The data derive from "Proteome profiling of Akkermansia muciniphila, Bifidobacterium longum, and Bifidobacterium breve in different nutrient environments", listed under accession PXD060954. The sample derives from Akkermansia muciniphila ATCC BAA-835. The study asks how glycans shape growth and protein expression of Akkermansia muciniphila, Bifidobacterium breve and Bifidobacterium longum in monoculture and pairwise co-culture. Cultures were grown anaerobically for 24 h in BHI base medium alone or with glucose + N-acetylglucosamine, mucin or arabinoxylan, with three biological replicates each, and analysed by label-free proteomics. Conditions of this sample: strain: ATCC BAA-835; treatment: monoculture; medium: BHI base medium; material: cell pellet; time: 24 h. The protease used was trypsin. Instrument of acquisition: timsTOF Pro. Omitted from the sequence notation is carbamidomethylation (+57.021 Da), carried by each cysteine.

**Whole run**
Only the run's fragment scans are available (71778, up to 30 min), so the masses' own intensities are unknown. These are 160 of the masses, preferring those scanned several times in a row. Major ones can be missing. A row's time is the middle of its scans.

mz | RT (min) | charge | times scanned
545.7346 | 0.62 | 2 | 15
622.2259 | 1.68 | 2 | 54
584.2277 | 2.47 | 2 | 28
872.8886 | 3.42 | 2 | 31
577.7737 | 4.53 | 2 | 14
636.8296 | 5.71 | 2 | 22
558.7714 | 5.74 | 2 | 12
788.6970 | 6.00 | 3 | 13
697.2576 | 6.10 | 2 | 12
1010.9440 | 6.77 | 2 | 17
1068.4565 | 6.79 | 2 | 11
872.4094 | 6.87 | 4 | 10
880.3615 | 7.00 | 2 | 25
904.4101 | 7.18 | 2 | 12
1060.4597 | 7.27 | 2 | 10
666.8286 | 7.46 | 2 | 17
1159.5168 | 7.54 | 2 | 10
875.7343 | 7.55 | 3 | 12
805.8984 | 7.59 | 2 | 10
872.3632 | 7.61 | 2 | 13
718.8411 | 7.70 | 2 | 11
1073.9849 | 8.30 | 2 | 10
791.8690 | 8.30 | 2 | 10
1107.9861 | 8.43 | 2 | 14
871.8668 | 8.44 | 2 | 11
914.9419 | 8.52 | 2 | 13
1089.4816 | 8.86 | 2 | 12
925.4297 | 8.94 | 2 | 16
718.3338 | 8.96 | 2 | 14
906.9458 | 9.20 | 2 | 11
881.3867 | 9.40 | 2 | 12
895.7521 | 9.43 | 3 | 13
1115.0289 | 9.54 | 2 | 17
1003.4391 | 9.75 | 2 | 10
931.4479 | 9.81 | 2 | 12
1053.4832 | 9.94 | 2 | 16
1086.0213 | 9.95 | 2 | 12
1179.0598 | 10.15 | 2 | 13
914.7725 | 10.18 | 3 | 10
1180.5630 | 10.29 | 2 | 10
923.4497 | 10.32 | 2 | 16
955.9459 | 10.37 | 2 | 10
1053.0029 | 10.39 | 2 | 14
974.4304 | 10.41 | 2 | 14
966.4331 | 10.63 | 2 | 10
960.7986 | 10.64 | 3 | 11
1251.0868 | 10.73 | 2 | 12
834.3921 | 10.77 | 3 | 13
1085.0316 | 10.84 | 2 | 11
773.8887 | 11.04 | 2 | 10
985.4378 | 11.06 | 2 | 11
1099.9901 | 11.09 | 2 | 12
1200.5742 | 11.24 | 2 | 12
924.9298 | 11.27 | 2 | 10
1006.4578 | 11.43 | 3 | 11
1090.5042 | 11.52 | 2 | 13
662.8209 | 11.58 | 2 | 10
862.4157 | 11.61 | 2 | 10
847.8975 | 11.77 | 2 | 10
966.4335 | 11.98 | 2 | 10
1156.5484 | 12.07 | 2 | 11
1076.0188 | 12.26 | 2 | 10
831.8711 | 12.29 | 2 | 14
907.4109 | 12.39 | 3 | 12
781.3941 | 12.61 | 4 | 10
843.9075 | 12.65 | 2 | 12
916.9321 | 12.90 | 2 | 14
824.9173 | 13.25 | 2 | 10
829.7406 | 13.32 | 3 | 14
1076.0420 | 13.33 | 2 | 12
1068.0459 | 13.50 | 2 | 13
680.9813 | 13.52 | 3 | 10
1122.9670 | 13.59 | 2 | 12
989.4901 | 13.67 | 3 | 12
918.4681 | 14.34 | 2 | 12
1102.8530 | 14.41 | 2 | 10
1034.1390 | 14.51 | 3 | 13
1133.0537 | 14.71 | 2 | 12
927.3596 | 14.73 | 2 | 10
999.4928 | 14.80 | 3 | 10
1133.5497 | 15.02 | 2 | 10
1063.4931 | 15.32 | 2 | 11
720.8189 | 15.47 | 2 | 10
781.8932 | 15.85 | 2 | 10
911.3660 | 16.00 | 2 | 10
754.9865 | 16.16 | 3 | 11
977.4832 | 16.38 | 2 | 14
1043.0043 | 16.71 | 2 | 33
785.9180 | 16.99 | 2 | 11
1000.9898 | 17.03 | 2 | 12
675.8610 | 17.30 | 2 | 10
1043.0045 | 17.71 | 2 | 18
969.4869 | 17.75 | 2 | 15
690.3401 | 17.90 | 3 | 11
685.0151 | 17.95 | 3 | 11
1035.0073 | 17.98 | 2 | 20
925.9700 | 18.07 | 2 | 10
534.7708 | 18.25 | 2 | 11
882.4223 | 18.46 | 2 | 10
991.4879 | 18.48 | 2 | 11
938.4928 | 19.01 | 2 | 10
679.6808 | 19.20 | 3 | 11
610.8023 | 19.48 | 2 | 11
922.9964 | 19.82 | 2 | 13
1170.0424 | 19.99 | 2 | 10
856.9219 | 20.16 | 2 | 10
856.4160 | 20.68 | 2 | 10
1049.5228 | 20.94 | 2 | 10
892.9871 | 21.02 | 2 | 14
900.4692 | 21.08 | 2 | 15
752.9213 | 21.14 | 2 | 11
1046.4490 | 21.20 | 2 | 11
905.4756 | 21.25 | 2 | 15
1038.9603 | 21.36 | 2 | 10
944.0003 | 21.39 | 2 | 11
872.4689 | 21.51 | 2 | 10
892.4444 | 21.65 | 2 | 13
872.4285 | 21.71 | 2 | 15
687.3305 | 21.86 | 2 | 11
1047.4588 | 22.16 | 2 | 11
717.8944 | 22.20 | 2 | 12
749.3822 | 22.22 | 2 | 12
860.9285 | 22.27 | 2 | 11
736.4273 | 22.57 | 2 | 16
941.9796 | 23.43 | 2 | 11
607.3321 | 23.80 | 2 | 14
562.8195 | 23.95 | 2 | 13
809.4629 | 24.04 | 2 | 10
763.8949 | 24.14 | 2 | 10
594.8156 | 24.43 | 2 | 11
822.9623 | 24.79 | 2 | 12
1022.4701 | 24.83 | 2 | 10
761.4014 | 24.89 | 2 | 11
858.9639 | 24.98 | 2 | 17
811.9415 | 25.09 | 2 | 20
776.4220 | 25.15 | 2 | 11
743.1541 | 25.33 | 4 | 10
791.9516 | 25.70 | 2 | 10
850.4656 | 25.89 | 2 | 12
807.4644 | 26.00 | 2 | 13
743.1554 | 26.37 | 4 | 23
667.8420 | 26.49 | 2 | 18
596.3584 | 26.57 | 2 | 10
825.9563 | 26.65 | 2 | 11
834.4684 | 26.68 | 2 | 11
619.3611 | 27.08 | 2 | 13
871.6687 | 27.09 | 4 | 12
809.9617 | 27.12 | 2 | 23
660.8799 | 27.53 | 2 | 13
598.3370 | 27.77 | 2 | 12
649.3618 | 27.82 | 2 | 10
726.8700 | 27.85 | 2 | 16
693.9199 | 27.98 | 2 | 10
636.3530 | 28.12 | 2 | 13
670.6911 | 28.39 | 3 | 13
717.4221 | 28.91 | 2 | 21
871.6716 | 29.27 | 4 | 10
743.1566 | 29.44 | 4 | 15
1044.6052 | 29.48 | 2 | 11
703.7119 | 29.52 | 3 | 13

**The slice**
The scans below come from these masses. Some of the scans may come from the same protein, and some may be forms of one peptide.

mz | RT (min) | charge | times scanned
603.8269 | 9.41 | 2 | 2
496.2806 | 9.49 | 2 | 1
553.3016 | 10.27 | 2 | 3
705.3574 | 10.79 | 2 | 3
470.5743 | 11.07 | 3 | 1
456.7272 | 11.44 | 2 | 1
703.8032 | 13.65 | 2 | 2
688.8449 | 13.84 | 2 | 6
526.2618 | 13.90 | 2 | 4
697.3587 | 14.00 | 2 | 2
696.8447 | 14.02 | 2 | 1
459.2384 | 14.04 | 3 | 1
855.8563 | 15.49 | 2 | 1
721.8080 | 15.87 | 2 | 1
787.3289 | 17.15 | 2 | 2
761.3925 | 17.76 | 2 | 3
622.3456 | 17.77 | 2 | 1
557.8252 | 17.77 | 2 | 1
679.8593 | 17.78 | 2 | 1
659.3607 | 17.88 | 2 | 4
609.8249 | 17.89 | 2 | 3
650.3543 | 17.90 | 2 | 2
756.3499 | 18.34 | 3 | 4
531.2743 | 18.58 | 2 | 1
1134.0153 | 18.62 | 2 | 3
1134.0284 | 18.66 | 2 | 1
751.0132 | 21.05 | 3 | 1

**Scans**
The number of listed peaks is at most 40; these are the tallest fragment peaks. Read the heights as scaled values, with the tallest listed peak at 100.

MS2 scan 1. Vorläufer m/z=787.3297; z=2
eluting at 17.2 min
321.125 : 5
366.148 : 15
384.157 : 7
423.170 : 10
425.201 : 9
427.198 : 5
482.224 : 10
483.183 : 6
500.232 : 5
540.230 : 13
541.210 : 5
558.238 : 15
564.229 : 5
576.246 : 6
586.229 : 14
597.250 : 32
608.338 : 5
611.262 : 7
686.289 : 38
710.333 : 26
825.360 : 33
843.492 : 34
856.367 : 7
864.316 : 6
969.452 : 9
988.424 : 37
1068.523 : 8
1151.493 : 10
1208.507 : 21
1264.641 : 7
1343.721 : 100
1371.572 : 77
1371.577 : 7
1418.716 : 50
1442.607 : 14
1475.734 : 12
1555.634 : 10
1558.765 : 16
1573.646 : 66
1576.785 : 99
Peak identities:
m/z 1371.572: y11
m/z 1573.646: p
m/z 686.289: y11²⁺
m/z 988.424: y8
m/z 825.360: y7
m/z 597.250: y5
m/z 710.333: y6
m/z 1208.507: y10
m/z 366.148: b3
m/z 558.238: a5
m/z 586.229: b5
m/z 1442.607: y12
m/z 540.230: y4
m/z 1151.493: y9
m/z 423.170: b4
m/z 425.201: y3
m/z 384.157: int YGY
m/z 576.246: y9²⁺
m/z 864.316: b7
Best candidate: MAYGYYDLGDYDK
Certainty: 99%
Source protein: Type II and III secretion system protein (Amuc_1098, B2UR39)

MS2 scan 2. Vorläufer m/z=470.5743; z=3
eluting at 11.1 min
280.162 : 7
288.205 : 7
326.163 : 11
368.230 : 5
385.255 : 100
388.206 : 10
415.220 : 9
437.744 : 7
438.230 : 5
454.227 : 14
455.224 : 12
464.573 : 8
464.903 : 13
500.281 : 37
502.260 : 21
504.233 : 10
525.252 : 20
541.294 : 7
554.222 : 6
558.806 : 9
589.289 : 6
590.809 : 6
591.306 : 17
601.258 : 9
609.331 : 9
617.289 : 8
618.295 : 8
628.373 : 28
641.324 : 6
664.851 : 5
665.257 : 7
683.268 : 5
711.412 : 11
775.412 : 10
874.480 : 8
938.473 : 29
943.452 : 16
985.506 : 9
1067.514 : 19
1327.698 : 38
Peak identities:
m/z 385.255: y3
m/z 500.281: y4
m/z 938.473: y7
m/z 628.373: y5
m/z 525.252: y8-H2O²⁺
m/z 1067.514: y8
m/z 454.227: b4-H2O
m/z 464.903: p-NH3³⁺
m/z 711.412: y6-CH4SO
m/z 504.233: b8-H2O²⁺
m/z 388.206: y6²⁺
m/z 775.412: y6
m/z 558.806: y9-CH4SO²⁺
m/z 609.331: y10-CH4SO²⁺
m/z 464.573: p-H2O³⁺
m/z 874.480: y7-CH4SO
m/z 618.295: b10²⁺
m/z 617.289: b5-H2O
m/z 288.205: y2
m/z 554.222: int YM[Oxidation]KD
m/z 590.809: y9²⁺
m/z 641.324: y10²⁺
m/z 368.230: y3-NH3
Best candidate: QTLEYM[Oxidation]KDPIR
Certainty: 99%
Source protein: Type II and III secretion system protein (Amuc_1098, B2UR39)

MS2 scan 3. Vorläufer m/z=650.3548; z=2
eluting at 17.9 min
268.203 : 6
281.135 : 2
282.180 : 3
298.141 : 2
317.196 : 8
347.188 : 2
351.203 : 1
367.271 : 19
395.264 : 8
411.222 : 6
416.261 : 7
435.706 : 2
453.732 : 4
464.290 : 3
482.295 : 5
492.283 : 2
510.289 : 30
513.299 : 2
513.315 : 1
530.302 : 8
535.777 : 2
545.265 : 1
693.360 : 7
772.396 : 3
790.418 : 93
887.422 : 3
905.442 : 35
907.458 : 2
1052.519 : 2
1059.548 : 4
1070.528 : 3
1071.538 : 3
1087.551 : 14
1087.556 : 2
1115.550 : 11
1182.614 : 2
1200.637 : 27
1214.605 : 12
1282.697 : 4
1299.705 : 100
Peak identities:
m/z 1299.705: p
m/z 790.418: y7
m/z 905.442: y8
m/z 510.289: b5
m/z 1200.637: y11
m/z 367.271: a4
m/z 1087.551: y10
m/z 530.302: y5
m/z 395.264: b4
m/z 317.196: y3
m/z 693.360: y6
m/z 416.261: y4
m/z 411.222: int LS[Dehydrated]ID
m/z 482.295: a5
m/z 1071.538: y10-NH3 13C
m/z 1070.528: y10-NH3
m/z 282.180: b3
m/z 887.422: y8-H2O
m/z 1182.614: y11-H2O
m/z 492.283: b5-H2O
m/z 298.141: int S[Dehydrated]ID
m/z 347.188: y6²⁺
Best candidate: VLS[Dehydrated]IDPYNVAAR
Certainty: 85%
Source protein: Type II and III secretion system protein (Amuc_1098, B2UR39)

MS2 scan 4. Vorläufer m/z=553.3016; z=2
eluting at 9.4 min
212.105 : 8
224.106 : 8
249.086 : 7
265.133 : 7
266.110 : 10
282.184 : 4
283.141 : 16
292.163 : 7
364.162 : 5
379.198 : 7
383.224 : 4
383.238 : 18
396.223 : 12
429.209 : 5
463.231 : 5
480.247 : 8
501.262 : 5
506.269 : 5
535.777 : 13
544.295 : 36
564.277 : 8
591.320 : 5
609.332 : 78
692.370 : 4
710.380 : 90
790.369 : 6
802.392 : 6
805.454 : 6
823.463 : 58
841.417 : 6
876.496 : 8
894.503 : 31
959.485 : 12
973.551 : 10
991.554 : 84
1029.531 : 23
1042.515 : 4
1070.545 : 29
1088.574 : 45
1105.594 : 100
Peak identities:
m/z 1105.594: p
m/z 710.380: y6
m/z 991.554: y9
m/z 609.332: y5
m/z 823.463: y7
m/z 544.295: p-H2O²⁺
m/z 894.503: y8
m/z 383.238: y3
m/z 283.141: b3
m/z 959.485: b9
m/z 396.223: b4
m/z 973.551: y9-H2O
m/z 266.110: b3-NH3
m/z 480.247: b9²⁺
m/z 876.496: y8-H2O
m/z 212.105: b2
m/z 379.198: b4-NH3
m/z 805.454: y7-H2O
m/z 591.320: y5-H2O
m/z 364.162: int PEH
m/z 463.231: int PEHV
m/z 692.370: y6-H2O
m/z 383.224: int PALT
Best candidate: NPALTPEHVK
Certainty: 99%
Source protein: Type II and III secretion system protein (Amuc_1098, B2UR39)

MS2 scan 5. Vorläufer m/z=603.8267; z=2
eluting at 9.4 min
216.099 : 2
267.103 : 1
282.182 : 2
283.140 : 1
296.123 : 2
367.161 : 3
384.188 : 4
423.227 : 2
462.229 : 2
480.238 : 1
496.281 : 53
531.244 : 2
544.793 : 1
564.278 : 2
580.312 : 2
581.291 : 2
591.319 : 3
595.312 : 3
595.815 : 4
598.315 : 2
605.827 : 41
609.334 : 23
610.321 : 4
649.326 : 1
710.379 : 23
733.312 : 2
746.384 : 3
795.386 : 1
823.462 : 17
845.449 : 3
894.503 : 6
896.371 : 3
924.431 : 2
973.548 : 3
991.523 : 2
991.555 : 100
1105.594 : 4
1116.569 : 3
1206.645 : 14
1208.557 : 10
Against scan 4, the neutral mass is about 101.05 Da heavier. Recurring here: scan 4's y5, y6, y7, y8 and y9. Shifted by that mass: that scan's b3 to 384.188 (b4 here).
Peak identities:
m/z 991.555: y9
m/z 496.281: y9²⁺
m/z 609.334: y5
m/z 710.379: y6
m/z 823.462: y7
m/z 1206.645: p
m/z 894.503: y8
m/z 595.815: p-NH3²⁺ 13C
m/z 384.188: b4
m/z 1105.594: y10
m/z 595.312: p-NH3²⁺
m/z 367.161: b4-NH3
m/z 591.319: y5-H2O
m/z 973.548: y9-H2O
m/z 581.291: b6-NH3
m/z 296.123: b3-NH3
m/z 216.099: b2
m/z 580.312: b6-H2O
m/z 282.182: int PAL
m/z 598.315: b6
m/z 480.238: b5-NH3
m/z 283.140: int NPA
m/z 544.793: y10-NH3²⁺
Best candidate: TNPALTPEHVK
Certainty: 99%
Source protein: Type II and III secretion system protein (Amuc_1098, B2UR39)

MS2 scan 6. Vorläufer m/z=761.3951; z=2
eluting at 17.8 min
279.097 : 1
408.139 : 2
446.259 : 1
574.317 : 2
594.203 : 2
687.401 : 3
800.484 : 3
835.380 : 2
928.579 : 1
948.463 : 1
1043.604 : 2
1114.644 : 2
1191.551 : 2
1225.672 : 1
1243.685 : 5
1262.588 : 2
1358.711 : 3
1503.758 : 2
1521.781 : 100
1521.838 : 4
Peak identities:
m/z 1521.781: p
m/z 1243.685: y11
m/z 1358.711: y12
m/z 687.401: y6
m/z 800.484: y7
m/z 1114.644: y10
m/z 1191.551: b10
m/z 1043.604: y9
m/z 408.139: b3
m/z 594.203: b5
m/z 574.317: y5
m/z 835.380: b7
m/z 1262.588: b11
m/z 928.579: y8
m/z 279.097: b2
m/z 948.463: b8
m/z 446.259: y4
m/z 1225.672: y11-H2O
Best candidate: YDEADKLLQDAIK
Certainty: 99%
Source protein: Type II and III secretion system protein (Amuc_1098, B2UR39)

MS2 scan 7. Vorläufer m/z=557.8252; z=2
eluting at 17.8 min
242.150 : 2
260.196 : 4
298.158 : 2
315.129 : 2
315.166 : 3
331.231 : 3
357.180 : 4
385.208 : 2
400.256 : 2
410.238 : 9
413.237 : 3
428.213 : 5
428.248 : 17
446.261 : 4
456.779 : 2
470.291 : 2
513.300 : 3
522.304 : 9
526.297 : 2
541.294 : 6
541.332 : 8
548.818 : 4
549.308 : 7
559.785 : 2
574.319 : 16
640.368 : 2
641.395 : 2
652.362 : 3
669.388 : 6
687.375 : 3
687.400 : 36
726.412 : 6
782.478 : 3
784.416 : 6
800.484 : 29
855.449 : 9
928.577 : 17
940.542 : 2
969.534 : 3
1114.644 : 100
Compared with scan 6, the neutral mass is about 407.14 Da lighter. Recurring here: that scan's y4, y5, y6, y7 and y8. Shifted by that mass: that scan's b7 to 428.248 (b4 here), b8 to 541.332 (b5 here), b10 to 784.416 (b7 here), b11 to 855.449 (b8 here).
Peak identities:
m/z 1114.644: p
m/z 687.400: y6
m/z 800.484: y7
m/z 428.248: b4
m/z 928.577: y8
m/z 574.319: y5
m/z 522.304: y9²⁺
m/z 855.449: b8
m/z 410.238: b4-H2O
m/z 541.332: b5
m/z 549.308: p-NH3²⁺
m/z 784.416: b7
m/z 669.388: b6
m/z 428.213: int LQDA
m/z 446.261: y4
m/z 548.818: p-H2O²⁺
m/z 260.196: y2
m/z 315.166: b3
m/z 513.300: y9-H2O²⁺
m/z 782.478: y7-H2O
m/z 652.362: b6-NH3
m/z 331.231: y3
m/z 400.256: a4
m/z 470.291: int DKLL
m/z 242.150: int LQ
m/z 315.129: int QDA
m/z 641.395: a6
Best candidate: ADKLLQDAIK
Certainty: 99%
Source protein: Type II and III secretion system protein (Amuc_1098, B2UR39)

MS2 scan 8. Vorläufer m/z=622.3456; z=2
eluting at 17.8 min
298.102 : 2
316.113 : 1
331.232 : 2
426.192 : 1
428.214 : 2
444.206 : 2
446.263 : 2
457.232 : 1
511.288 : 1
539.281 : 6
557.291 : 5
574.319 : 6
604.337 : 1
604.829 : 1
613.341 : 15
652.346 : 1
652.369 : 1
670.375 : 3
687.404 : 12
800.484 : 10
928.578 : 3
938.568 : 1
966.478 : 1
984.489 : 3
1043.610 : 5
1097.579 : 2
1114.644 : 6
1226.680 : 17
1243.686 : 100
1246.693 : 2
Against scan 7, the neutral mass is about 129.04 Da heavier. Shared peaks include scan 7's y3, y4, y5, y6, y7 and y8. Shifted by that mass: scan 7's b3 to 444.206 (b4 here), b4 to 557.291 (b5 here), b5 to 670.375 (b6 here), b8 to 984.489 (b9 here).
Peak identities:
m/z 1243.686: p
m/z 613.341: p-H2O²⁺
m/z 687.404: y6
m/z 800.484: y7
m/z 574.319: y5
m/z 1114.644: y10
m/z 539.281: b5-H2O
m/z 557.291: b5
m/z 1043.610: y9
m/z 984.489: b9
m/z 670.375: b6
m/z 928.578: y8
m/z 446.263: y4
m/z 444.206: b4
m/z 331.232: y3
m/z 1097.579: b10
m/z 298.102: b3-H2O
m/z 428.214: int LQDA
m/z 652.369: b6-H2O
m/z 457.232: b8²⁺
m/z 966.478: b9-H2O
m/z 426.192: b4-H2O
m/z 316.113: b3
Best candidate: EADKLLQDAIK
Certainty: 99%
Source protein: Type II and III secretion system protein (Amuc_1098, B2UR39)

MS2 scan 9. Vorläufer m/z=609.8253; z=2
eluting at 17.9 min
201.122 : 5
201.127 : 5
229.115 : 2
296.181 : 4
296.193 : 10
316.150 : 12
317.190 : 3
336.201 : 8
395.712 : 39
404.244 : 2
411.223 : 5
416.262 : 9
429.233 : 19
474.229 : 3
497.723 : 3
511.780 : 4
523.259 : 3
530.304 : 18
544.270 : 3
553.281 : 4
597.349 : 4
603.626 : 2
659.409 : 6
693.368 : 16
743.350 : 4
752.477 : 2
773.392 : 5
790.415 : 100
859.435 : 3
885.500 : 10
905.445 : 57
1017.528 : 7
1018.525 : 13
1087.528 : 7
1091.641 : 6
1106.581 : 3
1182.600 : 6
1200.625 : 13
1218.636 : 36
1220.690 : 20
Compared with scan 3, the neutral mass is about 81.06 Da lighter. Recurring here: scan 3's y3, y4, y5, y6, y7 and y8. Shifted by that mass: that scan's b3 to 201.122 (b2 here), b5 to 429.233 (b4 here).
Peak identities:
m/z 790.415: y7
m/z 905.445: y8
m/z 395.712: y7²⁺
m/z 1218.636: p
m/z 429.233: b4
m/z 530.304: y5
m/z 693.368: y6
m/z 1018.525: y9
m/z 316.150: int SID
m/z 296.193: b3-H2O
m/z 416.262: y4
m/z 773.392: y7-NH3
m/z 201.122: b2
m/z 411.223: b4-H2O
m/z 553.281: y10²⁺
m/z 544.270: y10-H2O²⁺
m/z 317.190: y3
Best candidate: LSIDPYNVAAR
Certainty: 99%
Source protein: Type II and III secretion system protein (Amuc_1098, B2UR39)

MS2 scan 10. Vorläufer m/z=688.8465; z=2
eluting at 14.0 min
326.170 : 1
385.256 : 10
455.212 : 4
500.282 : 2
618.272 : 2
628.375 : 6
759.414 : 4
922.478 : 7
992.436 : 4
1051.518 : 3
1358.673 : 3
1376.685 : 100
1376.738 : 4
Against scan 2, the neutral mass is about 33.02 Da lighter. The peaks in common include scan 2's y3, y4 and y5.
Peak identities:
m/z 1376.685: p
m/z 385.256: y3
m/z 922.478: y7
m/z 628.375: y5
m/z 455.212: b4
m/z 759.414: y6
m/z 992.436: b8
m/z 1051.518: y8
m/z 500.282: y4
m/z 618.272: b5
m/z 326.170: b3
Best candidate: [Gln->pyro-Glu]-QTLEYMKDPIR
Certainty: 99%
Source protein: Type II and III secretion system protein (Amuc_1098, B2UR39)

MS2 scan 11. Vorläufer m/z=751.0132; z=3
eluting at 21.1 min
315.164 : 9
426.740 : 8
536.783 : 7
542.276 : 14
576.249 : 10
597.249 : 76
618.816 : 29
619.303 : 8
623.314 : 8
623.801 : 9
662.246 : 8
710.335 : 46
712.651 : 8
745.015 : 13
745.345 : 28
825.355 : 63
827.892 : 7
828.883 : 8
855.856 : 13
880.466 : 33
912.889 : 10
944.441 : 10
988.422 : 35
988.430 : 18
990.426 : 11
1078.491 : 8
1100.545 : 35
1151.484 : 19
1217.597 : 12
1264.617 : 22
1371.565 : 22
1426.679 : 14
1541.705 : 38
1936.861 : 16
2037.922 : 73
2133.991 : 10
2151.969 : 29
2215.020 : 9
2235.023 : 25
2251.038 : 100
Compared with scan 1, this peptide measures about 677.37 Da heavier. Recurring here: scan 1's y5, y6, y7, y8, y9, y9²⁺ and y11. Moved by the same mass: that scan's b4 to 1100.545 (b10 here), b7 to 1541.705 (b13 here).
Peak identities:
m/z 2251.038: p
m/z 597.249: y5
m/z 2037.922: y17
m/z 825.355: y7
m/z 710.335: y6
m/z 1541.705: b13
m/z 1100.545: b10
m/z 988.422: y8
m/z 880.466: b8
m/z 2151.969: y18
m/z 745.345: p-NH3³⁺
m/z 1371.565: y11
m/z 1151.484: y9
m/z 1936.861: y16
m/z 542.276: b10-NH3²⁺
m/z 1426.679: b12
m/z 855.856: y14²⁺
m/z 745.015: p-H2O³⁺
m/z 576.249: y9²⁺
m/z 623.801: b11-NH3²⁺
m/z 315.164: b3
m/z 623.314: b11-H2O²⁺
m/z 827.892: b14²⁺
Best candidate: VNTLLHMAYGYYDLGDYDK
Certainty: 99%
Source protein: Type II and III secretion system protein (Amuc_1098, B2UR39)

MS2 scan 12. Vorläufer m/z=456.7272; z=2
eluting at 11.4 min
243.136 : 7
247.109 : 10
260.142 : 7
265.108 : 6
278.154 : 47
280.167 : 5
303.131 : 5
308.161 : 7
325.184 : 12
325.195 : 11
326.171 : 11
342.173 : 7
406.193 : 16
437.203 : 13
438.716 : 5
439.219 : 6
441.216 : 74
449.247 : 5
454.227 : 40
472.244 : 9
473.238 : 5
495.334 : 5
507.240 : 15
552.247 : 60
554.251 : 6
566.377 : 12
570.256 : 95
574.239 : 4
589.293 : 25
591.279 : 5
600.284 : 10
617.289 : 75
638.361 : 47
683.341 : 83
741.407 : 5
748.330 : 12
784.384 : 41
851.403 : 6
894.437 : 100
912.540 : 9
Against scan 2, this peptide measures about 497.26 Da lighter. Shifted by that mass, divided by the ion's charge: scan 2's y6 to 278.154 (y2 here), y7 to 441.216 (y3 here), y8 to 570.256 (y4 here), y9²⁺ to 342.173 (y5²⁺ here).
Peak identities:
m/z 570.256: y4
m/z 683.341: y5
m/z 617.289: b5-H2O
m/z 441.216: y3
m/z 552.247: y4-H2O
m/z 278.154: y2
m/z 784.384: y6
m/z 454.227: b4-H2O
m/z 406.193: int LEY
m/z 507.240: int TLEY
m/z 325.184: b3-H2O
m/z 748.330: b6-H2O
m/z 326.171: b3-NH3
m/z 472.244: b4
m/z 260.142: y2-H2O
m/z 342.173: y5²⁺
Best candidate: QTLEYMK
Certainty: 99%
Source protein: Type II and III secretion system protein (Amuc_1098, B2UR39)

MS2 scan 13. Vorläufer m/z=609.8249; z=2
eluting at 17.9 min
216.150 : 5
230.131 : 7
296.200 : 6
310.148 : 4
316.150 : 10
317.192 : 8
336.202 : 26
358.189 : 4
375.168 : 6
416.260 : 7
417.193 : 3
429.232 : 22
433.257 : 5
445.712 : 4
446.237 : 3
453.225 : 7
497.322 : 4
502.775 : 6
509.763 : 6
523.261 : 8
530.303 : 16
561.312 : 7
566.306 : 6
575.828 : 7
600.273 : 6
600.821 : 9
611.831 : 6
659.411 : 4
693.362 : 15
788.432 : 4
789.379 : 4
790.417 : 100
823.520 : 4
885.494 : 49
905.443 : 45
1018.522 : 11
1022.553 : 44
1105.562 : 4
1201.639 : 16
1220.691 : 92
Same precursor as scan 9 and at about the same time. The peaks in common include that scan's b4, y3, y4, y5, y6, y7, y8 and y9.
Peak identities:
m/z 790.417: y7
m/z 905.443: y8
m/z 429.232: b4
m/z 530.303: y5
m/z 693.362: y6
m/z 1018.522: y9
m/z 316.150: int SID
m/z 600.821: p-H2O²⁺
m/z 317.192: y3
m/z 453.225: y8²⁺
m/z 416.260: y4
m/z 509.763: y9²⁺
m/z 1105.562: y10
Best candidate: LSIDPYNVAAR
Certainty: 99%
Source protein: Type II and III secretion system protein (Amuc_1098, B2UR39)

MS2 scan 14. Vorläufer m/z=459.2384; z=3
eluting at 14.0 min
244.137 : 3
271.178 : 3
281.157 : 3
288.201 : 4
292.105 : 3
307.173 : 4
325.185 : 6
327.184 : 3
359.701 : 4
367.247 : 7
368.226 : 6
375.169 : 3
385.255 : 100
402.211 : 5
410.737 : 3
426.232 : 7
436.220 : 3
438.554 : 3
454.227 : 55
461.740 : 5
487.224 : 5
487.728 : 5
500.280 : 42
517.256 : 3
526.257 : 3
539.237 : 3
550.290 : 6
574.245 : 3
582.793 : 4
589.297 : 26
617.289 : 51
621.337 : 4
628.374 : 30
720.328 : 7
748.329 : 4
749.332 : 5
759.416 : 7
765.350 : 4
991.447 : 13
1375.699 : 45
Against scan 10, the neutral mass is about 0.99 Da lighter. Recurring here: scan 10's y3, y4, y5 and y6. Shifted by that mass: that scan's b3 to 325.185, b4 to 454.227, b5 to 617.289, b8 to 991.447.
Peak identities:
m/z 385.255: y3
m/z 454.227: b4
m/z 617.289: b5
m/z 1375.699: p
m/z 500.280: y4
m/z 628.374: y5
m/z 589.297: a5
m/z 991.447: b8
m/z 426.232: a4
m/z 759.416: y6
m/z 368.226: y3-NH3
m/z 325.185: b3
m/z 487.728: b8-H2O²⁺ 13C
m/z 487.224: b8-H2O²⁺
m/z 461.740: y7²⁺
m/z 748.329: b6
m/z 288.201: y2
m/z 307.173: b3-H2O
m/z 436.220: b4-H2O
m/z 271.178: y2-NH3
m/z 375.169: int MKD
m/z 526.257: y8²⁺
m/z 517.256: y8-H2O²⁺
Best candidate: QT[Dehydrated]LEYMKDPIR
Certainty: 80%
Alternative assignments: QTLE[Dehydrated]YMKDPIR (confidence 5%)
Positional isomers that this scan does not fully resolve.
Source protein: Type II and III secretion system protein (Amuc_1098, B2UR39)

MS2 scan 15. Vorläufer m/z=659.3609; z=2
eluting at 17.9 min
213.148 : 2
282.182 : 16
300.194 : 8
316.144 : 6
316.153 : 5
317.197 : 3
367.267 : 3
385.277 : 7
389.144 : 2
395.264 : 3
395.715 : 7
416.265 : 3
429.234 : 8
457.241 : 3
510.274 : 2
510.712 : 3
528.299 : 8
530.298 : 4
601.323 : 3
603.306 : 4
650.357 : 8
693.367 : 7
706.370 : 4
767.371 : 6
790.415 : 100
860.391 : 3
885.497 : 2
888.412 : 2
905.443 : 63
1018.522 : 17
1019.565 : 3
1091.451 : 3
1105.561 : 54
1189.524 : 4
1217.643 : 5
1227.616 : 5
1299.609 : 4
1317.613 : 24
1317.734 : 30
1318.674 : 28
Against scan 3, the neutral mass is about 18.01 Da heavier. Recurring here: scan 3's y3, y4, y5, y6, y7 and y8. Shifted by that mass: that scan's b3 to 300.194, b5 to 528.299, y10 to 1105.561.
Peak identities:
m/z 790.415: y7
m/z 905.443: y8
m/z 1105.561: y10
m/z 1018.522: y9
m/z 282.182: b3-H2O
m/z 650.357: p-H2O²⁺
m/z 429.234: int LSID
m/z 528.299: b5
m/z 300.194: b3
m/z 395.715: y7²⁺
m/z 693.367: y6
m/z 530.298: y5
m/z 601.323: y11-NH3²⁺
m/z 395.264: b4-H2O
m/z 317.197: y3
m/z 416.265: y4
m/z 888.412: y8-NH3
Best candidate: VLSIDPYNVAAR
Certainty: 99%
Source protein: Type II and III secretion system protein (Amuc_1098, B2UR39)

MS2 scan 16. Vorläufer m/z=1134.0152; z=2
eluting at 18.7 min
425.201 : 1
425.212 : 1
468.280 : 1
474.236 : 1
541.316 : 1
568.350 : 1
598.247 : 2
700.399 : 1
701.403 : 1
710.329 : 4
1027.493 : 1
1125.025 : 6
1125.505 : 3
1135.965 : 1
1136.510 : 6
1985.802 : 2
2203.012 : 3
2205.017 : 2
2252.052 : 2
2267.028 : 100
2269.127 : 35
Peak identities:
m/z 2267.028: p
m/z 1125.025: p-H2O²⁺
m/z 710.329: y6
m/z 1125.505: p-NH3²⁺
m/z 425.201: y3
Best candidate: VNTLLHM[Oxidation]AYGYYDLGDYDK
Certainty: 60%
Source protein: Type II and III secretion system protein (Amuc_1098, B2UR39), if the peptide is right

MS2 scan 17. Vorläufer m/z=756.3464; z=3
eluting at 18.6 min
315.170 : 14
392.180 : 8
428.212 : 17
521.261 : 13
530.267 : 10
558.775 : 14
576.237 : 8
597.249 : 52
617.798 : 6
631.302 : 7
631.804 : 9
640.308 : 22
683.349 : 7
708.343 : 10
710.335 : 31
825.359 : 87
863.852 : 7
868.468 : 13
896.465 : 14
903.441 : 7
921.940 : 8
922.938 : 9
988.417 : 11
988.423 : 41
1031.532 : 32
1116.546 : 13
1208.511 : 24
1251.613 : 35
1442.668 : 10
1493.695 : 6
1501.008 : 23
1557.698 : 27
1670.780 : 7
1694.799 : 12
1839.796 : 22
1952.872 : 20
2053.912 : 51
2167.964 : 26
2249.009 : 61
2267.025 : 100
Against scan 11, this peptide measures about 16.00 Da heavier. Recurring here: scan 11's b3, y5, y6, y7, y8 and y9²⁺. Shifted by that mass, divided by the ion's charge: scan 11's b8 to 896.465, b10 to 1116.546, b12 to 1442.668, b13 to 1557.698, y14²⁺ to 863.852.
Peak identities:
m/z 2267.025: p
m/z 825.359: y7
m/z 597.249: y5
m/z 2053.912: y17
m/z 988.423: y8
m/z 710.335: y6
m/z 1557.698: b13
m/z 2167.964: y18
m/z 1208.511: y10
m/z 1839.796: y15
m/z 640.308: b11²⁺
m/z 1952.872: y16
m/z 558.775: b10²⁺
m/z 896.465: b8
m/z 315.170: b3
m/z 521.261: b9-H2O²⁺
m/z 868.468: a8
m/z 1116.546: b10
m/z 1442.668: b12
m/z 530.267: b9²⁺
m/z 631.804: b11-NH3²⁺
m/z 576.237: y9²⁺
m/z 392.180: int YDL
m/z 1670.780: b14
m/z 631.302: b11-H2O²⁺
m/z 863.852: y14²⁺
m/z 1493.695: b13-CH4SO
Best candidate: VNTLLHM[Oxidation]AYGYYDLGDYDK
Certainty: 99%
Source protein: Type II and III secretion system protein (Amuc_1098, B2UR39)

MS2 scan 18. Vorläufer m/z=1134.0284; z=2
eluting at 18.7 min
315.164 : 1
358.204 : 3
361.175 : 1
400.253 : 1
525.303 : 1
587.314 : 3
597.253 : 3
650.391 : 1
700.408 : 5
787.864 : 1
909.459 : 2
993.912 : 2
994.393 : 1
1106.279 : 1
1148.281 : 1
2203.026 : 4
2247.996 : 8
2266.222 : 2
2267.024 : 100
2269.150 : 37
Peak identities:
m/z 2267.024: p
m/z 597.253: y5
m/z 315.164: b3
Best candidate: VNTLLHM[Oxidation]AYGYYDLGDYDK
Certainty: 60%
Source protein: Type II and III secretion system protein (Amuc_1098, B2UR39), if the peptide is right

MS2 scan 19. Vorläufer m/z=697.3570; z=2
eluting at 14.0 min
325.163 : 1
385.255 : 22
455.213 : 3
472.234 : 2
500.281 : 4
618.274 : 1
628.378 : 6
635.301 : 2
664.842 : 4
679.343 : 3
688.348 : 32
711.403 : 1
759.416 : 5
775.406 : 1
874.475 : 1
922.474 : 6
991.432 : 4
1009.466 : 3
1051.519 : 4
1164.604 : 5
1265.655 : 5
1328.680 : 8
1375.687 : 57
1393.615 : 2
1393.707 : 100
Against scan 2, this peptide measures about 16.00 Da lighter. Recurring here: that scan's y3, y4 and y5. Moved by the same mass: that scan's y6 to 759.416, y7 to 922.474, y8 to 1051.519.
Peak identities:
m/z 1393.707: p
m/z 688.348: p-H2O²⁺
m/z 385.255: y3
m/z 922.474: y7
m/z 628.378: y5
m/z 1164.604: y9
m/z 759.416: y6
m/z 1265.655: y10
m/z 1051.519: y8
m/z 500.281: y4
m/z 1009.466: b8
m/z 455.213: b4-NH3
m/z 472.234: b4
m/z 635.301: b5
m/z 618.274: b5-NH3
Best candidate: QTLEYMKDPIR
Certainty: 99%
Source protein: Type II and III secretion system protein (Amuc_1098, B2UR39)

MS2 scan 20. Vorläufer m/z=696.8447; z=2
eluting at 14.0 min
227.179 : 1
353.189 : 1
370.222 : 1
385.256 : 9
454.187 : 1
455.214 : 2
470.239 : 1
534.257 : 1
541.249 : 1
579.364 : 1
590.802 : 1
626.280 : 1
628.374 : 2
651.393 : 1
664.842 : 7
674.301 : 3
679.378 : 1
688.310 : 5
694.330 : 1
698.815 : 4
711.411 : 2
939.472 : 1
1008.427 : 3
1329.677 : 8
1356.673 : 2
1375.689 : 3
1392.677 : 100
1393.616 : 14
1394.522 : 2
Against scan 10, the neutral mass is about 16.00 Da heavier. Recurring here: that scan's b4, y3 and y5. Moved by the same mass: scan 10's b8 to 1008.427.
Peak identities:
m/z 1392.677: p
m/z 385.256: y3
m/z 664.842: p-CH4SO²⁺
m/z 1008.427: b8
m/z 628.374: y5
m/z 711.411: y6-CH4SO
m/z 455.214: b4
m/z 534.257: y8²⁺
m/z 590.802: y9²⁺
Best candidate: [Gln->pyro-Glu]-QTLEYM[Oxidation]KDPIR
Certainty: 90%
Source protein: Type II and III secretion system protein (Amuc_1098, B2UR39)

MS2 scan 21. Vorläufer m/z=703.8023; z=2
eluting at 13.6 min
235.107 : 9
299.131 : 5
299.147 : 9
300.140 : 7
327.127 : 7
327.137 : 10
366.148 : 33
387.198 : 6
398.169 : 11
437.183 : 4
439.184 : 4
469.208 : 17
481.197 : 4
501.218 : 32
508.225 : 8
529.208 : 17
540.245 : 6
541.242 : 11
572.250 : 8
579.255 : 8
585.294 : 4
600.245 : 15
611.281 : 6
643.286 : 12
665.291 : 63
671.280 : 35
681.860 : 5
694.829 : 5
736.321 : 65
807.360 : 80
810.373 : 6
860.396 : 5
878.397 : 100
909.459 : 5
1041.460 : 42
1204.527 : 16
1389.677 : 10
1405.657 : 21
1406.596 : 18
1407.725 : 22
Peak identities:
m/z 878.397: y8
m/z 807.360: y7
m/z 736.321: y6
m/z 665.291: y5
m/z 1041.460: y9
m/z 671.280: b6
m/z 366.148: b3
m/z 501.218: a4
m/z 1406.596: p
m/z 469.208: int AYYA
m/z 529.208: b4
m/z 1204.527: y10
m/z 600.245: b5
m/z 643.286: a6
m/z 398.169: int AYY
m/z 235.107: int AY
m/z 572.250: a5
m/z 387.198: y3
m/z 860.396: y8-H2O
Best candidate: MAYYAAAYDET[Dehydrated]R
Certainty: 55%
Alternative assignments: MAYYAAAYDE[Dehydrated]TR (confidence 20%); MAYYAAAYD[Dehydrated]ETR (confidence 10%)
Positional isomers that this scan does not fully resolve.
Source protein: Type II and III secretion system protein (Amuc_1098, B2UR39)

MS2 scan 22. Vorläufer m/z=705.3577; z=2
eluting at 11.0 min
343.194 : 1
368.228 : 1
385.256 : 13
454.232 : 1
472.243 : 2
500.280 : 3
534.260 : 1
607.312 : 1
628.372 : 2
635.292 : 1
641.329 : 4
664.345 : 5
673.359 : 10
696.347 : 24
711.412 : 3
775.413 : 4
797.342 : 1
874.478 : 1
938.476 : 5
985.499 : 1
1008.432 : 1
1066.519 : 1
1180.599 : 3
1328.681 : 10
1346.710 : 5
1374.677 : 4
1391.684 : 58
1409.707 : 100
Same neutral mass as scan 2, at another charge and at about the same time. Recurring here: scan 2's y3, y4, y5, y6, y7 and y10²⁺.
Peak identities:
m/z 1409.707: p
m/z 696.347: p-H2O²⁺
m/z 385.256: y3
m/z 673.359: p-CH4SO²⁺
m/z 938.476: y7
m/z 641.329: y10²⁺
m/z 775.413: y6
m/z 1180.599: y9
m/z 500.280: y4
m/z 711.412: y6-CH4SO
m/z 628.372: y5
m/z 472.243: b4
m/z 343.194: b3
m/z 454.232: b4-H2O
m/z 874.478: y7-CH4SO
m/z 1008.432: b8-NH3
m/z 534.260: y8²⁺
m/z 368.228: y3-NH3
m/z 635.292: b5
Best candidate: QTLEYM[Oxidation]KDPIR
Certainty: 99%
Source protein: Type II and III secretion system protein (Amuc_1098, B2UR39)

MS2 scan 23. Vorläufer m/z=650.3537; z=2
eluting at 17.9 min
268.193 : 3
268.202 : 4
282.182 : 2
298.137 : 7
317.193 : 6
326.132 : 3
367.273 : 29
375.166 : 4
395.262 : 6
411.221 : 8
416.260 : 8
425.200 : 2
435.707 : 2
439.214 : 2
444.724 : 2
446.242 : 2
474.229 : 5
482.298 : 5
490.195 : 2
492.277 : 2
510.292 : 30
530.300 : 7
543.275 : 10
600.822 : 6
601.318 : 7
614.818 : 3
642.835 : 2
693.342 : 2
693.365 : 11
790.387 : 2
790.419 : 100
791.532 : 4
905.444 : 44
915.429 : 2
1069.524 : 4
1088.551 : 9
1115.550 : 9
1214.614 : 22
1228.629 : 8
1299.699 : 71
The same precursor as scan 3 and at about the same time. Recurring here: that scan's b4, b5, y3, y4, y5, y6, y7 and y8.
Peak identities:
m/z 790.419: y7
m/z 1299.699: p
m/z 905.444: y8
m/z 510.292: b5
m/z 367.273: a4
m/z 693.365: y6
m/z 411.221: int LS[Dehydrated]ID
m/z 416.260: y4
m/z 298.137: int S[Dehydrated]ID
m/z 530.300: y5
m/z 317.193: y3
m/z 600.822: y11²⁺
m/z 395.262: b4
m/z 482.298: a5
m/z 375.166: int PYN
m/z 490.195: int DPYN
m/z 492.277: b5-H2O
m/z 282.182: b3
Best candidate: VLS[Dehydrated]IDPYNVAAR
Certainty: 85%
Source protein: Type II and III secretion system protein (Amuc_1098, B2UR39)

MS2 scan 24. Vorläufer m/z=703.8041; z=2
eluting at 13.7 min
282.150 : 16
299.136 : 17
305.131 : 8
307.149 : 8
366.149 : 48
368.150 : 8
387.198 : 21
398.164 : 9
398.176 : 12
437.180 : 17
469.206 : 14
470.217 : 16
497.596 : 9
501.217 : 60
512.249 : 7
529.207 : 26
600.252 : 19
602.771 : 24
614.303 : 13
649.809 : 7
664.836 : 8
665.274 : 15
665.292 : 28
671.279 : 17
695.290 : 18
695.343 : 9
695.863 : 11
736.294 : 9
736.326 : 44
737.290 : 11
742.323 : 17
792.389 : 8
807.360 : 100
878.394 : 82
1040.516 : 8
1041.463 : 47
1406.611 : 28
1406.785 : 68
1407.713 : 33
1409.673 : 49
Peak identities:
m/z 807.360: y7
m/z 878.394: y8
m/z 501.217: a4
m/z 366.149: b3
m/z 1041.463: y9
m/z 736.326: y6
m/z 665.292: y5
m/z 1406.611: p
m/z 529.207: b4
m/z 602.771: y10²⁺
m/z 387.198: y3
m/z 600.252: b5
m/z 695.290: p-NH3²⁺
m/z 671.279: b6
m/z 742.323: b7
m/z 469.206: int AYYA
Best candidate: MAYYAAAYDET[Dehydrated]R
Certainty: 60%
Alternative assignments: MAYYAAAYDE[Dehydrated]TR (confidence 25%); MAYYAAAYD[Dehydrated]ETR (confidence 5%)
Positional isomers that this scan does not fully resolve.
Source protein: Type II and III secretion system protein (Amuc_1098, B2UR39)

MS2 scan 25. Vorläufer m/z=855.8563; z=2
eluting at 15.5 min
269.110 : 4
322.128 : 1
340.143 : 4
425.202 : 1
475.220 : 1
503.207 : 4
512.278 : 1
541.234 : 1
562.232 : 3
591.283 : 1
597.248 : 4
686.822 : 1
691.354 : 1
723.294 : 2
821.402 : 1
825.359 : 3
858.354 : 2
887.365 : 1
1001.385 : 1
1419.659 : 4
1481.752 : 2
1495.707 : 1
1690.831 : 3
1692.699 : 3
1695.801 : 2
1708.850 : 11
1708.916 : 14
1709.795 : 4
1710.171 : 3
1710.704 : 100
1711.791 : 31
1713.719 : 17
Relative to scan 1, this peptide measures about 137.05 Da heavier. Recurring here: that scan's y3, y5 and y7. Moved by the same mass: that scan's b3 to 503.207 (b4 here), b5 to 723.294 (b6 here), b7 to 1001.385 (b8 here).
Peak identities:
m/z 1710.704: p
m/z 340.143: b3
m/z 269.110: b2
m/z 503.207: b4
m/z 597.248: y5
m/z 825.359: y7
m/z 723.294: b6
m/z 1001.385: b8
m/z 425.202: y3
m/z 322.128: b3-H2O
Best candidate: HMAYGYYDLGDYDK
Certainty: 90%
Source protein: Type II and III secretion system protein (Amuc_1098, B2UR39)

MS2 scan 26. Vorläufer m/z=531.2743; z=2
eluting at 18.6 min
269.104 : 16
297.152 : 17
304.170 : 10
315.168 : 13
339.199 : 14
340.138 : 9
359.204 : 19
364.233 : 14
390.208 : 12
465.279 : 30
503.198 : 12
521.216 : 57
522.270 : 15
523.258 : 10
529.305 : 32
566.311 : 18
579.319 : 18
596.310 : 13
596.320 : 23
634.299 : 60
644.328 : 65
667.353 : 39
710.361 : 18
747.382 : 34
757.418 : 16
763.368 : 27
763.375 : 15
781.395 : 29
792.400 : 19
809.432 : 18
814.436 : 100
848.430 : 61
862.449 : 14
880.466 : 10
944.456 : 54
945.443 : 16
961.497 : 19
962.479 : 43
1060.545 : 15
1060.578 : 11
Against scan 11, this peptide measures about 1189.48 Da lighter. Shared peaks include that scan's b3 and b8. Moved by the same mass: scan 11's y16 to 747.382 (y6 here), y17 to 848.430 (y7 here), y18 to 962.479 (y8 here).
Peak identities:
m/z 848.430: y7
m/z 634.299: y5
m/z 521.216: y4
m/z 944.456: y8-H2O
m/z 962.479: y8
m/z 747.382: y6
m/z 465.279: int TLLH
m/z 792.400: b7-NH3
m/z 809.432: b7
m/z 297.152: b3-H2O
m/z 269.104: int HM
m/z 945.443: y8-NH3
m/z 522.270: p-H2O²⁺
m/z 364.233: int LLH
m/z 862.449: b8-H2O
m/z 315.168: b3
m/z 880.466: b8
Best candidate: VNTLLHMAY
Certainty: 99%
Source protein: Type II and III secretion system protein (Amuc_1098, B2UR39)

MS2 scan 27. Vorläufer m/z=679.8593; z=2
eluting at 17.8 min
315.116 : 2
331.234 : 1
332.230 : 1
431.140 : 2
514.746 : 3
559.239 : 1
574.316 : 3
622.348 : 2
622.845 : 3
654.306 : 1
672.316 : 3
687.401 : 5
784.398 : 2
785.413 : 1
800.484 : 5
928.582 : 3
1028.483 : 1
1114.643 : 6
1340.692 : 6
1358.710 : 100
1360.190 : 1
Compared with scan 8, this peptide measures about 115.03 Da heavier. Recurring here: scan 8's y3, y5, y6, y7, y8 and y10. Moved by the same mass, divided by the ion's charge: that scan's b3 to 431.140 (b4 here), b4 to 559.239 (b5 here), b5 to 672.316 (b6 here), b6 to 785.413 (b7 here), b8²⁺ to 514.746 (b9²⁺ here).
Peak identities:
m/z 1358.710: p
m/z 1114.643: y10
m/z 687.401: y6
m/z 800.484: y7
m/z 672.316: b6
m/z 928.582: y8
m/z 514.746: b9²⁺
m/z 574.316: y5
m/z 622.845: y11²⁺ 13C
m/z 622.348: y11²⁺
m/z 431.140: b4
m/z 1028.483: b9
m/z 654.306: b6-H2O
m/z 559.239: b5
m/z 785.413: b7
m/z 331.234: y3
Best candidate: DEADKLLQDAIK
Certainty: 99%
Source protein: Type II and III secretion system protein (Amuc_1098, B2UR39)

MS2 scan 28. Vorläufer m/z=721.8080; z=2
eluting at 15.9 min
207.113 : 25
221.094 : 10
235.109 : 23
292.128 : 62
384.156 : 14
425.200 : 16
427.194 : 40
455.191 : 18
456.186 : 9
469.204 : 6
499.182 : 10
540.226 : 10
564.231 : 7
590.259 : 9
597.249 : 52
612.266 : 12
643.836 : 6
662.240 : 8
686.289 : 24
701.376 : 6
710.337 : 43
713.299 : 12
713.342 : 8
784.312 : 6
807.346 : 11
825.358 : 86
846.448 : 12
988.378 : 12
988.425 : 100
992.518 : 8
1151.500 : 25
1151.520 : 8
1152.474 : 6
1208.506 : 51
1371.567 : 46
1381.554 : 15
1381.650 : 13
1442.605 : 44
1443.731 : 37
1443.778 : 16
Compared with scan 1, the neutral mass is about 131.04 Da lighter. The peaks in common include scan 1's y5, y6, y7, y8, y9, y10, y11 and y11²⁺. Moved by the same mass: that scan's b3 to 235.109 (b2 here), b4 to 292.128 (b3 here), b5 to 455.191 (b4 here).
Peak identities:
m/z 988.425: y8
m/z 825.358: y7
m/z 292.128: b3
m/z 597.249: y5
m/z 1208.506: y10
m/z 1371.567: y11
m/z 1442.605: p
m/z 710.337: y6
m/z 427.194: a4
m/z 207.113: a2
m/z 1151.500: y9
m/z 686.289: y11²⁺
m/z 235.109: b2
m/z 455.191: b4
m/z 425.200: y3
m/z 384.156: int YGY
m/z 713.299: p-NH3²⁺
m/z 807.346: y7-H2O
m/z 499.182: int GYYD
m/z 540.226: y4
Best candidate: AYGYYDLGDYDK
Certainty: 99%
Source protein: Type II and III secretion system protein (Amuc_1098, B2UR39)

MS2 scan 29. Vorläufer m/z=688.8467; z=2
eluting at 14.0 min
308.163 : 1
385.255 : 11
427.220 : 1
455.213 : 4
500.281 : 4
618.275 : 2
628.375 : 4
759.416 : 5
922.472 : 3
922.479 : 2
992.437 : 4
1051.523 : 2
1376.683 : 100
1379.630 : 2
The same precursor as scan 10 and at about the same time. Recurring here: that scan's b5, b8, y3, y4, y5, y6, y7 and y8.
Peak identities:
m/z 1376.683: p
m/z 385.255: y3
m/z 759.416: y6
m/z 628.375: y5
m/z 992.437: b8
m/z 455.213: b4
m/z 500.281: y4
m/z 618.275: b5
m/z 922.479: y7
m/z 1051.523: y8
m/z 308.163: b3-H2O
m/z 427.220: a4
Best candidate: [Gln->pyro-Glu]-QTLEYMKDPIR
Certainty: 99%
Source protein: Type II and III secretion system protein (Amuc_1098, B2UR39)

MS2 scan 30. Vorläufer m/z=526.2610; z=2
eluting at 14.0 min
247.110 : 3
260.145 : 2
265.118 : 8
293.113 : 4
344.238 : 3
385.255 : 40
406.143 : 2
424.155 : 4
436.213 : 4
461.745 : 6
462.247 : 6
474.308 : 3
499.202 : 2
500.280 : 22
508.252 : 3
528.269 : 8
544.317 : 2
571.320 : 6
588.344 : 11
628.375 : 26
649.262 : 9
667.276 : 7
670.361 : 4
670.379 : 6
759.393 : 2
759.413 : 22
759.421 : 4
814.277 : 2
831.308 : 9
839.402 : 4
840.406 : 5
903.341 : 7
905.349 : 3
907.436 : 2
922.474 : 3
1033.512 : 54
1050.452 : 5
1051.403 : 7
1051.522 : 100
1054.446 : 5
Against scan 19, the neutral mass is about 342.19 Da lighter. The peaks in common include scan 19's y3, y4, y5, y6 and y7. Shifted by that mass: scan 19's b5 to 293.113 (b2 here), b8 to 667.276 (b5 here).
Peak identities:
m/z 1051.522: p
m/z 385.255: y3
m/z 628.375: y5
m/z 500.280: y4
m/z 649.262: b5-H2O
m/z 265.118: a2
m/z 667.276: b5
m/z 462.247: y7²⁺ 13C
m/z 461.745: y7²⁺
m/z 424.155: b3
m/z 759.421: y6
m/z 293.113: b2
m/z 922.474: y7
m/z 406.143: b3-H2O
Best candidate: EYMKDPIR
Certainty: 90%
Source protein: Type II and III secretion system protein (Amuc_1098, B2UR39)

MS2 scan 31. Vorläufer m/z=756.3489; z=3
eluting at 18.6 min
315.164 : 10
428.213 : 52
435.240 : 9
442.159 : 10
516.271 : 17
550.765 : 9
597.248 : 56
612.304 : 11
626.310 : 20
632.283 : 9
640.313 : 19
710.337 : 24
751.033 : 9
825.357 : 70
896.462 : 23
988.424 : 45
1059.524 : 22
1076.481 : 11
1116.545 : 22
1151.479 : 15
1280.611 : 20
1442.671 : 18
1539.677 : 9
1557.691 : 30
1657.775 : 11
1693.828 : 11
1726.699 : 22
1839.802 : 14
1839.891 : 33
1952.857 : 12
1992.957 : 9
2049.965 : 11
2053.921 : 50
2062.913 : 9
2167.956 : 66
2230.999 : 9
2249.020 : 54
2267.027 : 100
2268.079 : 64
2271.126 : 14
The same precursor as scan 17 and at about the same time. Shared peaks include that scan's y5, y6, y7, y8, y15, y16, y17 and y18.
Peak identities:
m/z 2267.027: p
m/z 825.357: y7
m/z 2167.956: y18
m/z 597.248: y5
m/z 2053.921: y17
m/z 988.424: y8
m/z 1557.691: b13
m/z 710.337: y6
m/z 896.462: b8
m/z 1726.699: y14
m/z 1116.545: b10
m/z 1059.524: b9
m/z 640.313: b11²⁺
m/z 1442.671: b12
m/z 1151.479: y9
m/z 1839.802: y15
m/z 1952.857: y16
m/z 442.159: int YYD
m/z 315.164: b3
m/z 1539.677: b13-H2O
Best candidate: VNTLLHM[Oxidation]AYGYYDLGDYDK
Certainty: 99%
Source protein: Type II and III secretion system protein (Amuc_1098, B2UR39)

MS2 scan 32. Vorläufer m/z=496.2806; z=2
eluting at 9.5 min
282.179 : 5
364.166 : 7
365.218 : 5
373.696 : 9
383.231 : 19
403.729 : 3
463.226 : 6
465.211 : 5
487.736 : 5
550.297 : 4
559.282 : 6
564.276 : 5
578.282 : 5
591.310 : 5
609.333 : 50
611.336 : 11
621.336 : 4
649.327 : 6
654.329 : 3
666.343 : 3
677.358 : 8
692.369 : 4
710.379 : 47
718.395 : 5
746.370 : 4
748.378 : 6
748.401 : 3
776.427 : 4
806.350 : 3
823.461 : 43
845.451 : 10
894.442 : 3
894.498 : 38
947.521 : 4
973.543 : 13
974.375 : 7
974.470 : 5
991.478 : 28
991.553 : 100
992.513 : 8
Against scan 4, the neutral mass is about 114.04 Da lighter. Shared peaks include that scan's y6, y7 and y8. Shifted by that mass: that scan's b4 to 282.179 (b3 here), b9 to 845.451 (b8 here).
Peak identities:
m/z 991.553: p
m/z 609.333: b6
m/z 710.379: y6
m/z 823.461: y7
m/z 894.498: y8
m/z 383.231: b4
m/z 845.451: b8
m/z 373.696: b7²⁺
m/z 463.226: int PEHV
m/z 591.310: b6-H2O
m/z 365.218: b4-H2O
m/z 282.179: b3
m/z 692.369: y6-H2O
m/z 746.370: b7
m/z 403.729: y7-NH3²⁺
Best candidate: PALTPEHVK
Certainty: 99%
Source protein: Type II and III secretion system protein (Amuc_1098, B2UR39)

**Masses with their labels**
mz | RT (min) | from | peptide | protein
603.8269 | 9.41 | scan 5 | TNPALTPEHVK | Type II and III secretion system protein (B2UR39)
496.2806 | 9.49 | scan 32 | PALTPEHVK | Type II and III secretion system protein (B2UR39)
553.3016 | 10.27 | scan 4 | NPALTPEHVK | Type II and III secretion system protein (B2UR39)
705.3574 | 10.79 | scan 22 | QTLEYM[Oxidation]KDPIR | Type II and III secretion system protein (B2UR39)
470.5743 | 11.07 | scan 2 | QTLEYM[Oxidation]KDPIR | Type II and III secretion system protein (B2UR39)
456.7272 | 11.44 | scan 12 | QTLEYMK | Type II and III secretion system protein (B2UR39)
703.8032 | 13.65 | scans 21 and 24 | MAYYAAAYDET[Dehydrated]R (site uncertain) | Type II and III secretion system protein (B2UR39)
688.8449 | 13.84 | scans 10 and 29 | [Gln->pyro-Glu]-QTLEYMKDPIR | Type II and III secretion system protein (B2UR39)
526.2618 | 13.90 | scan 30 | EYMKDPIR | Type II and III secretion system protein (B2UR39)
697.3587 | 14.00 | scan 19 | QTLEYMKDPIR | Type II and III secretion system protein (B2UR39)
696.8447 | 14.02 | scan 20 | [Gln->pyro-Glu]-QTLEYM[Oxidation]KDPIR | Type II and III secretion system protein (B2UR39)
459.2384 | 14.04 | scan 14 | QT[Dehydrated]LEYMKDPIR (site uncertain) | Type II and III secretion system protein (B2UR39)
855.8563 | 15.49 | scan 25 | HMAYGYYDLGDYDK | Type II and III secretion system protein (B2UR39)
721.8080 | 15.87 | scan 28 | AYGYYDLGDYDK | Type II and III secretion system protein (B2UR39)
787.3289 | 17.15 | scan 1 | MAYGYYDLGDYDK | Type II and III secretion system protein (B2UR39)
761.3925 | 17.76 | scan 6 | YDEADKLLQDAIK | Type II and III secretion system protein (B2UR39)
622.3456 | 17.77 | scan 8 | EADKLLQDAIK | Type II and III secretion system protein (B2UR39)
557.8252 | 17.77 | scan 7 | ADKLLQDAIK | Type II and III secretion system protein (B2UR39)
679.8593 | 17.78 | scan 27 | DEADKLLQDAIK | Type II and III secretion system protein (B2UR39)
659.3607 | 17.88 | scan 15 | VLSIDPYNVAAR | Type II and III secretion system protein (B2UR39)
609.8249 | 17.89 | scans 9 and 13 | LSIDPYNVAAR | Type II and III secretion system protein (B2UR39)
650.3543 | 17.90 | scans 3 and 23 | VLS[Dehydrated]IDPYNVAAR | Type II and III secretion system protein (B2UR39)
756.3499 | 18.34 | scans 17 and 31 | VNTLLHM[Oxidation]AYGYYDLGDYDK | Type II and III secretion system protein (B2UR39)
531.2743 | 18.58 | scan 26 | VNTLLHMAY | Type II and III secretion system protein (B2UR39)
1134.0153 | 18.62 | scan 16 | VNTLLHM[Oxidation]AYGYYDLGDYDK (uncertain) | Type II and III secretion system protein (B2UR39), if the peptide is right
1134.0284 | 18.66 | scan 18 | VNTLLHM[Oxidation]AYGYYDLGDYDK (uncertain) | Type II and III secretion system protein (B2UR39), if the peptide is right
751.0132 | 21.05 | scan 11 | VNTLLHMAYGYYDLGDYDK | Type II and III secretion system protein (B2UR39)

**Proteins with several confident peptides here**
- Scans 1, 2, 3, 4, 5, 6, 7, 8, 9, 10, 11, 12, 13, 14, 15, 17, 19, 20, 21, 22, 23, 24, 25, 26, 27, 28, 29, 30, 31 and 32: 18 peptides of Type II and III secretion system protein (Amuc_1098, B2UR39). These scans cover residues 135-147, 158-179, 184-202, 210-221 and 232-243 of its 907 residues. Scans 16 and 18 may belong here too.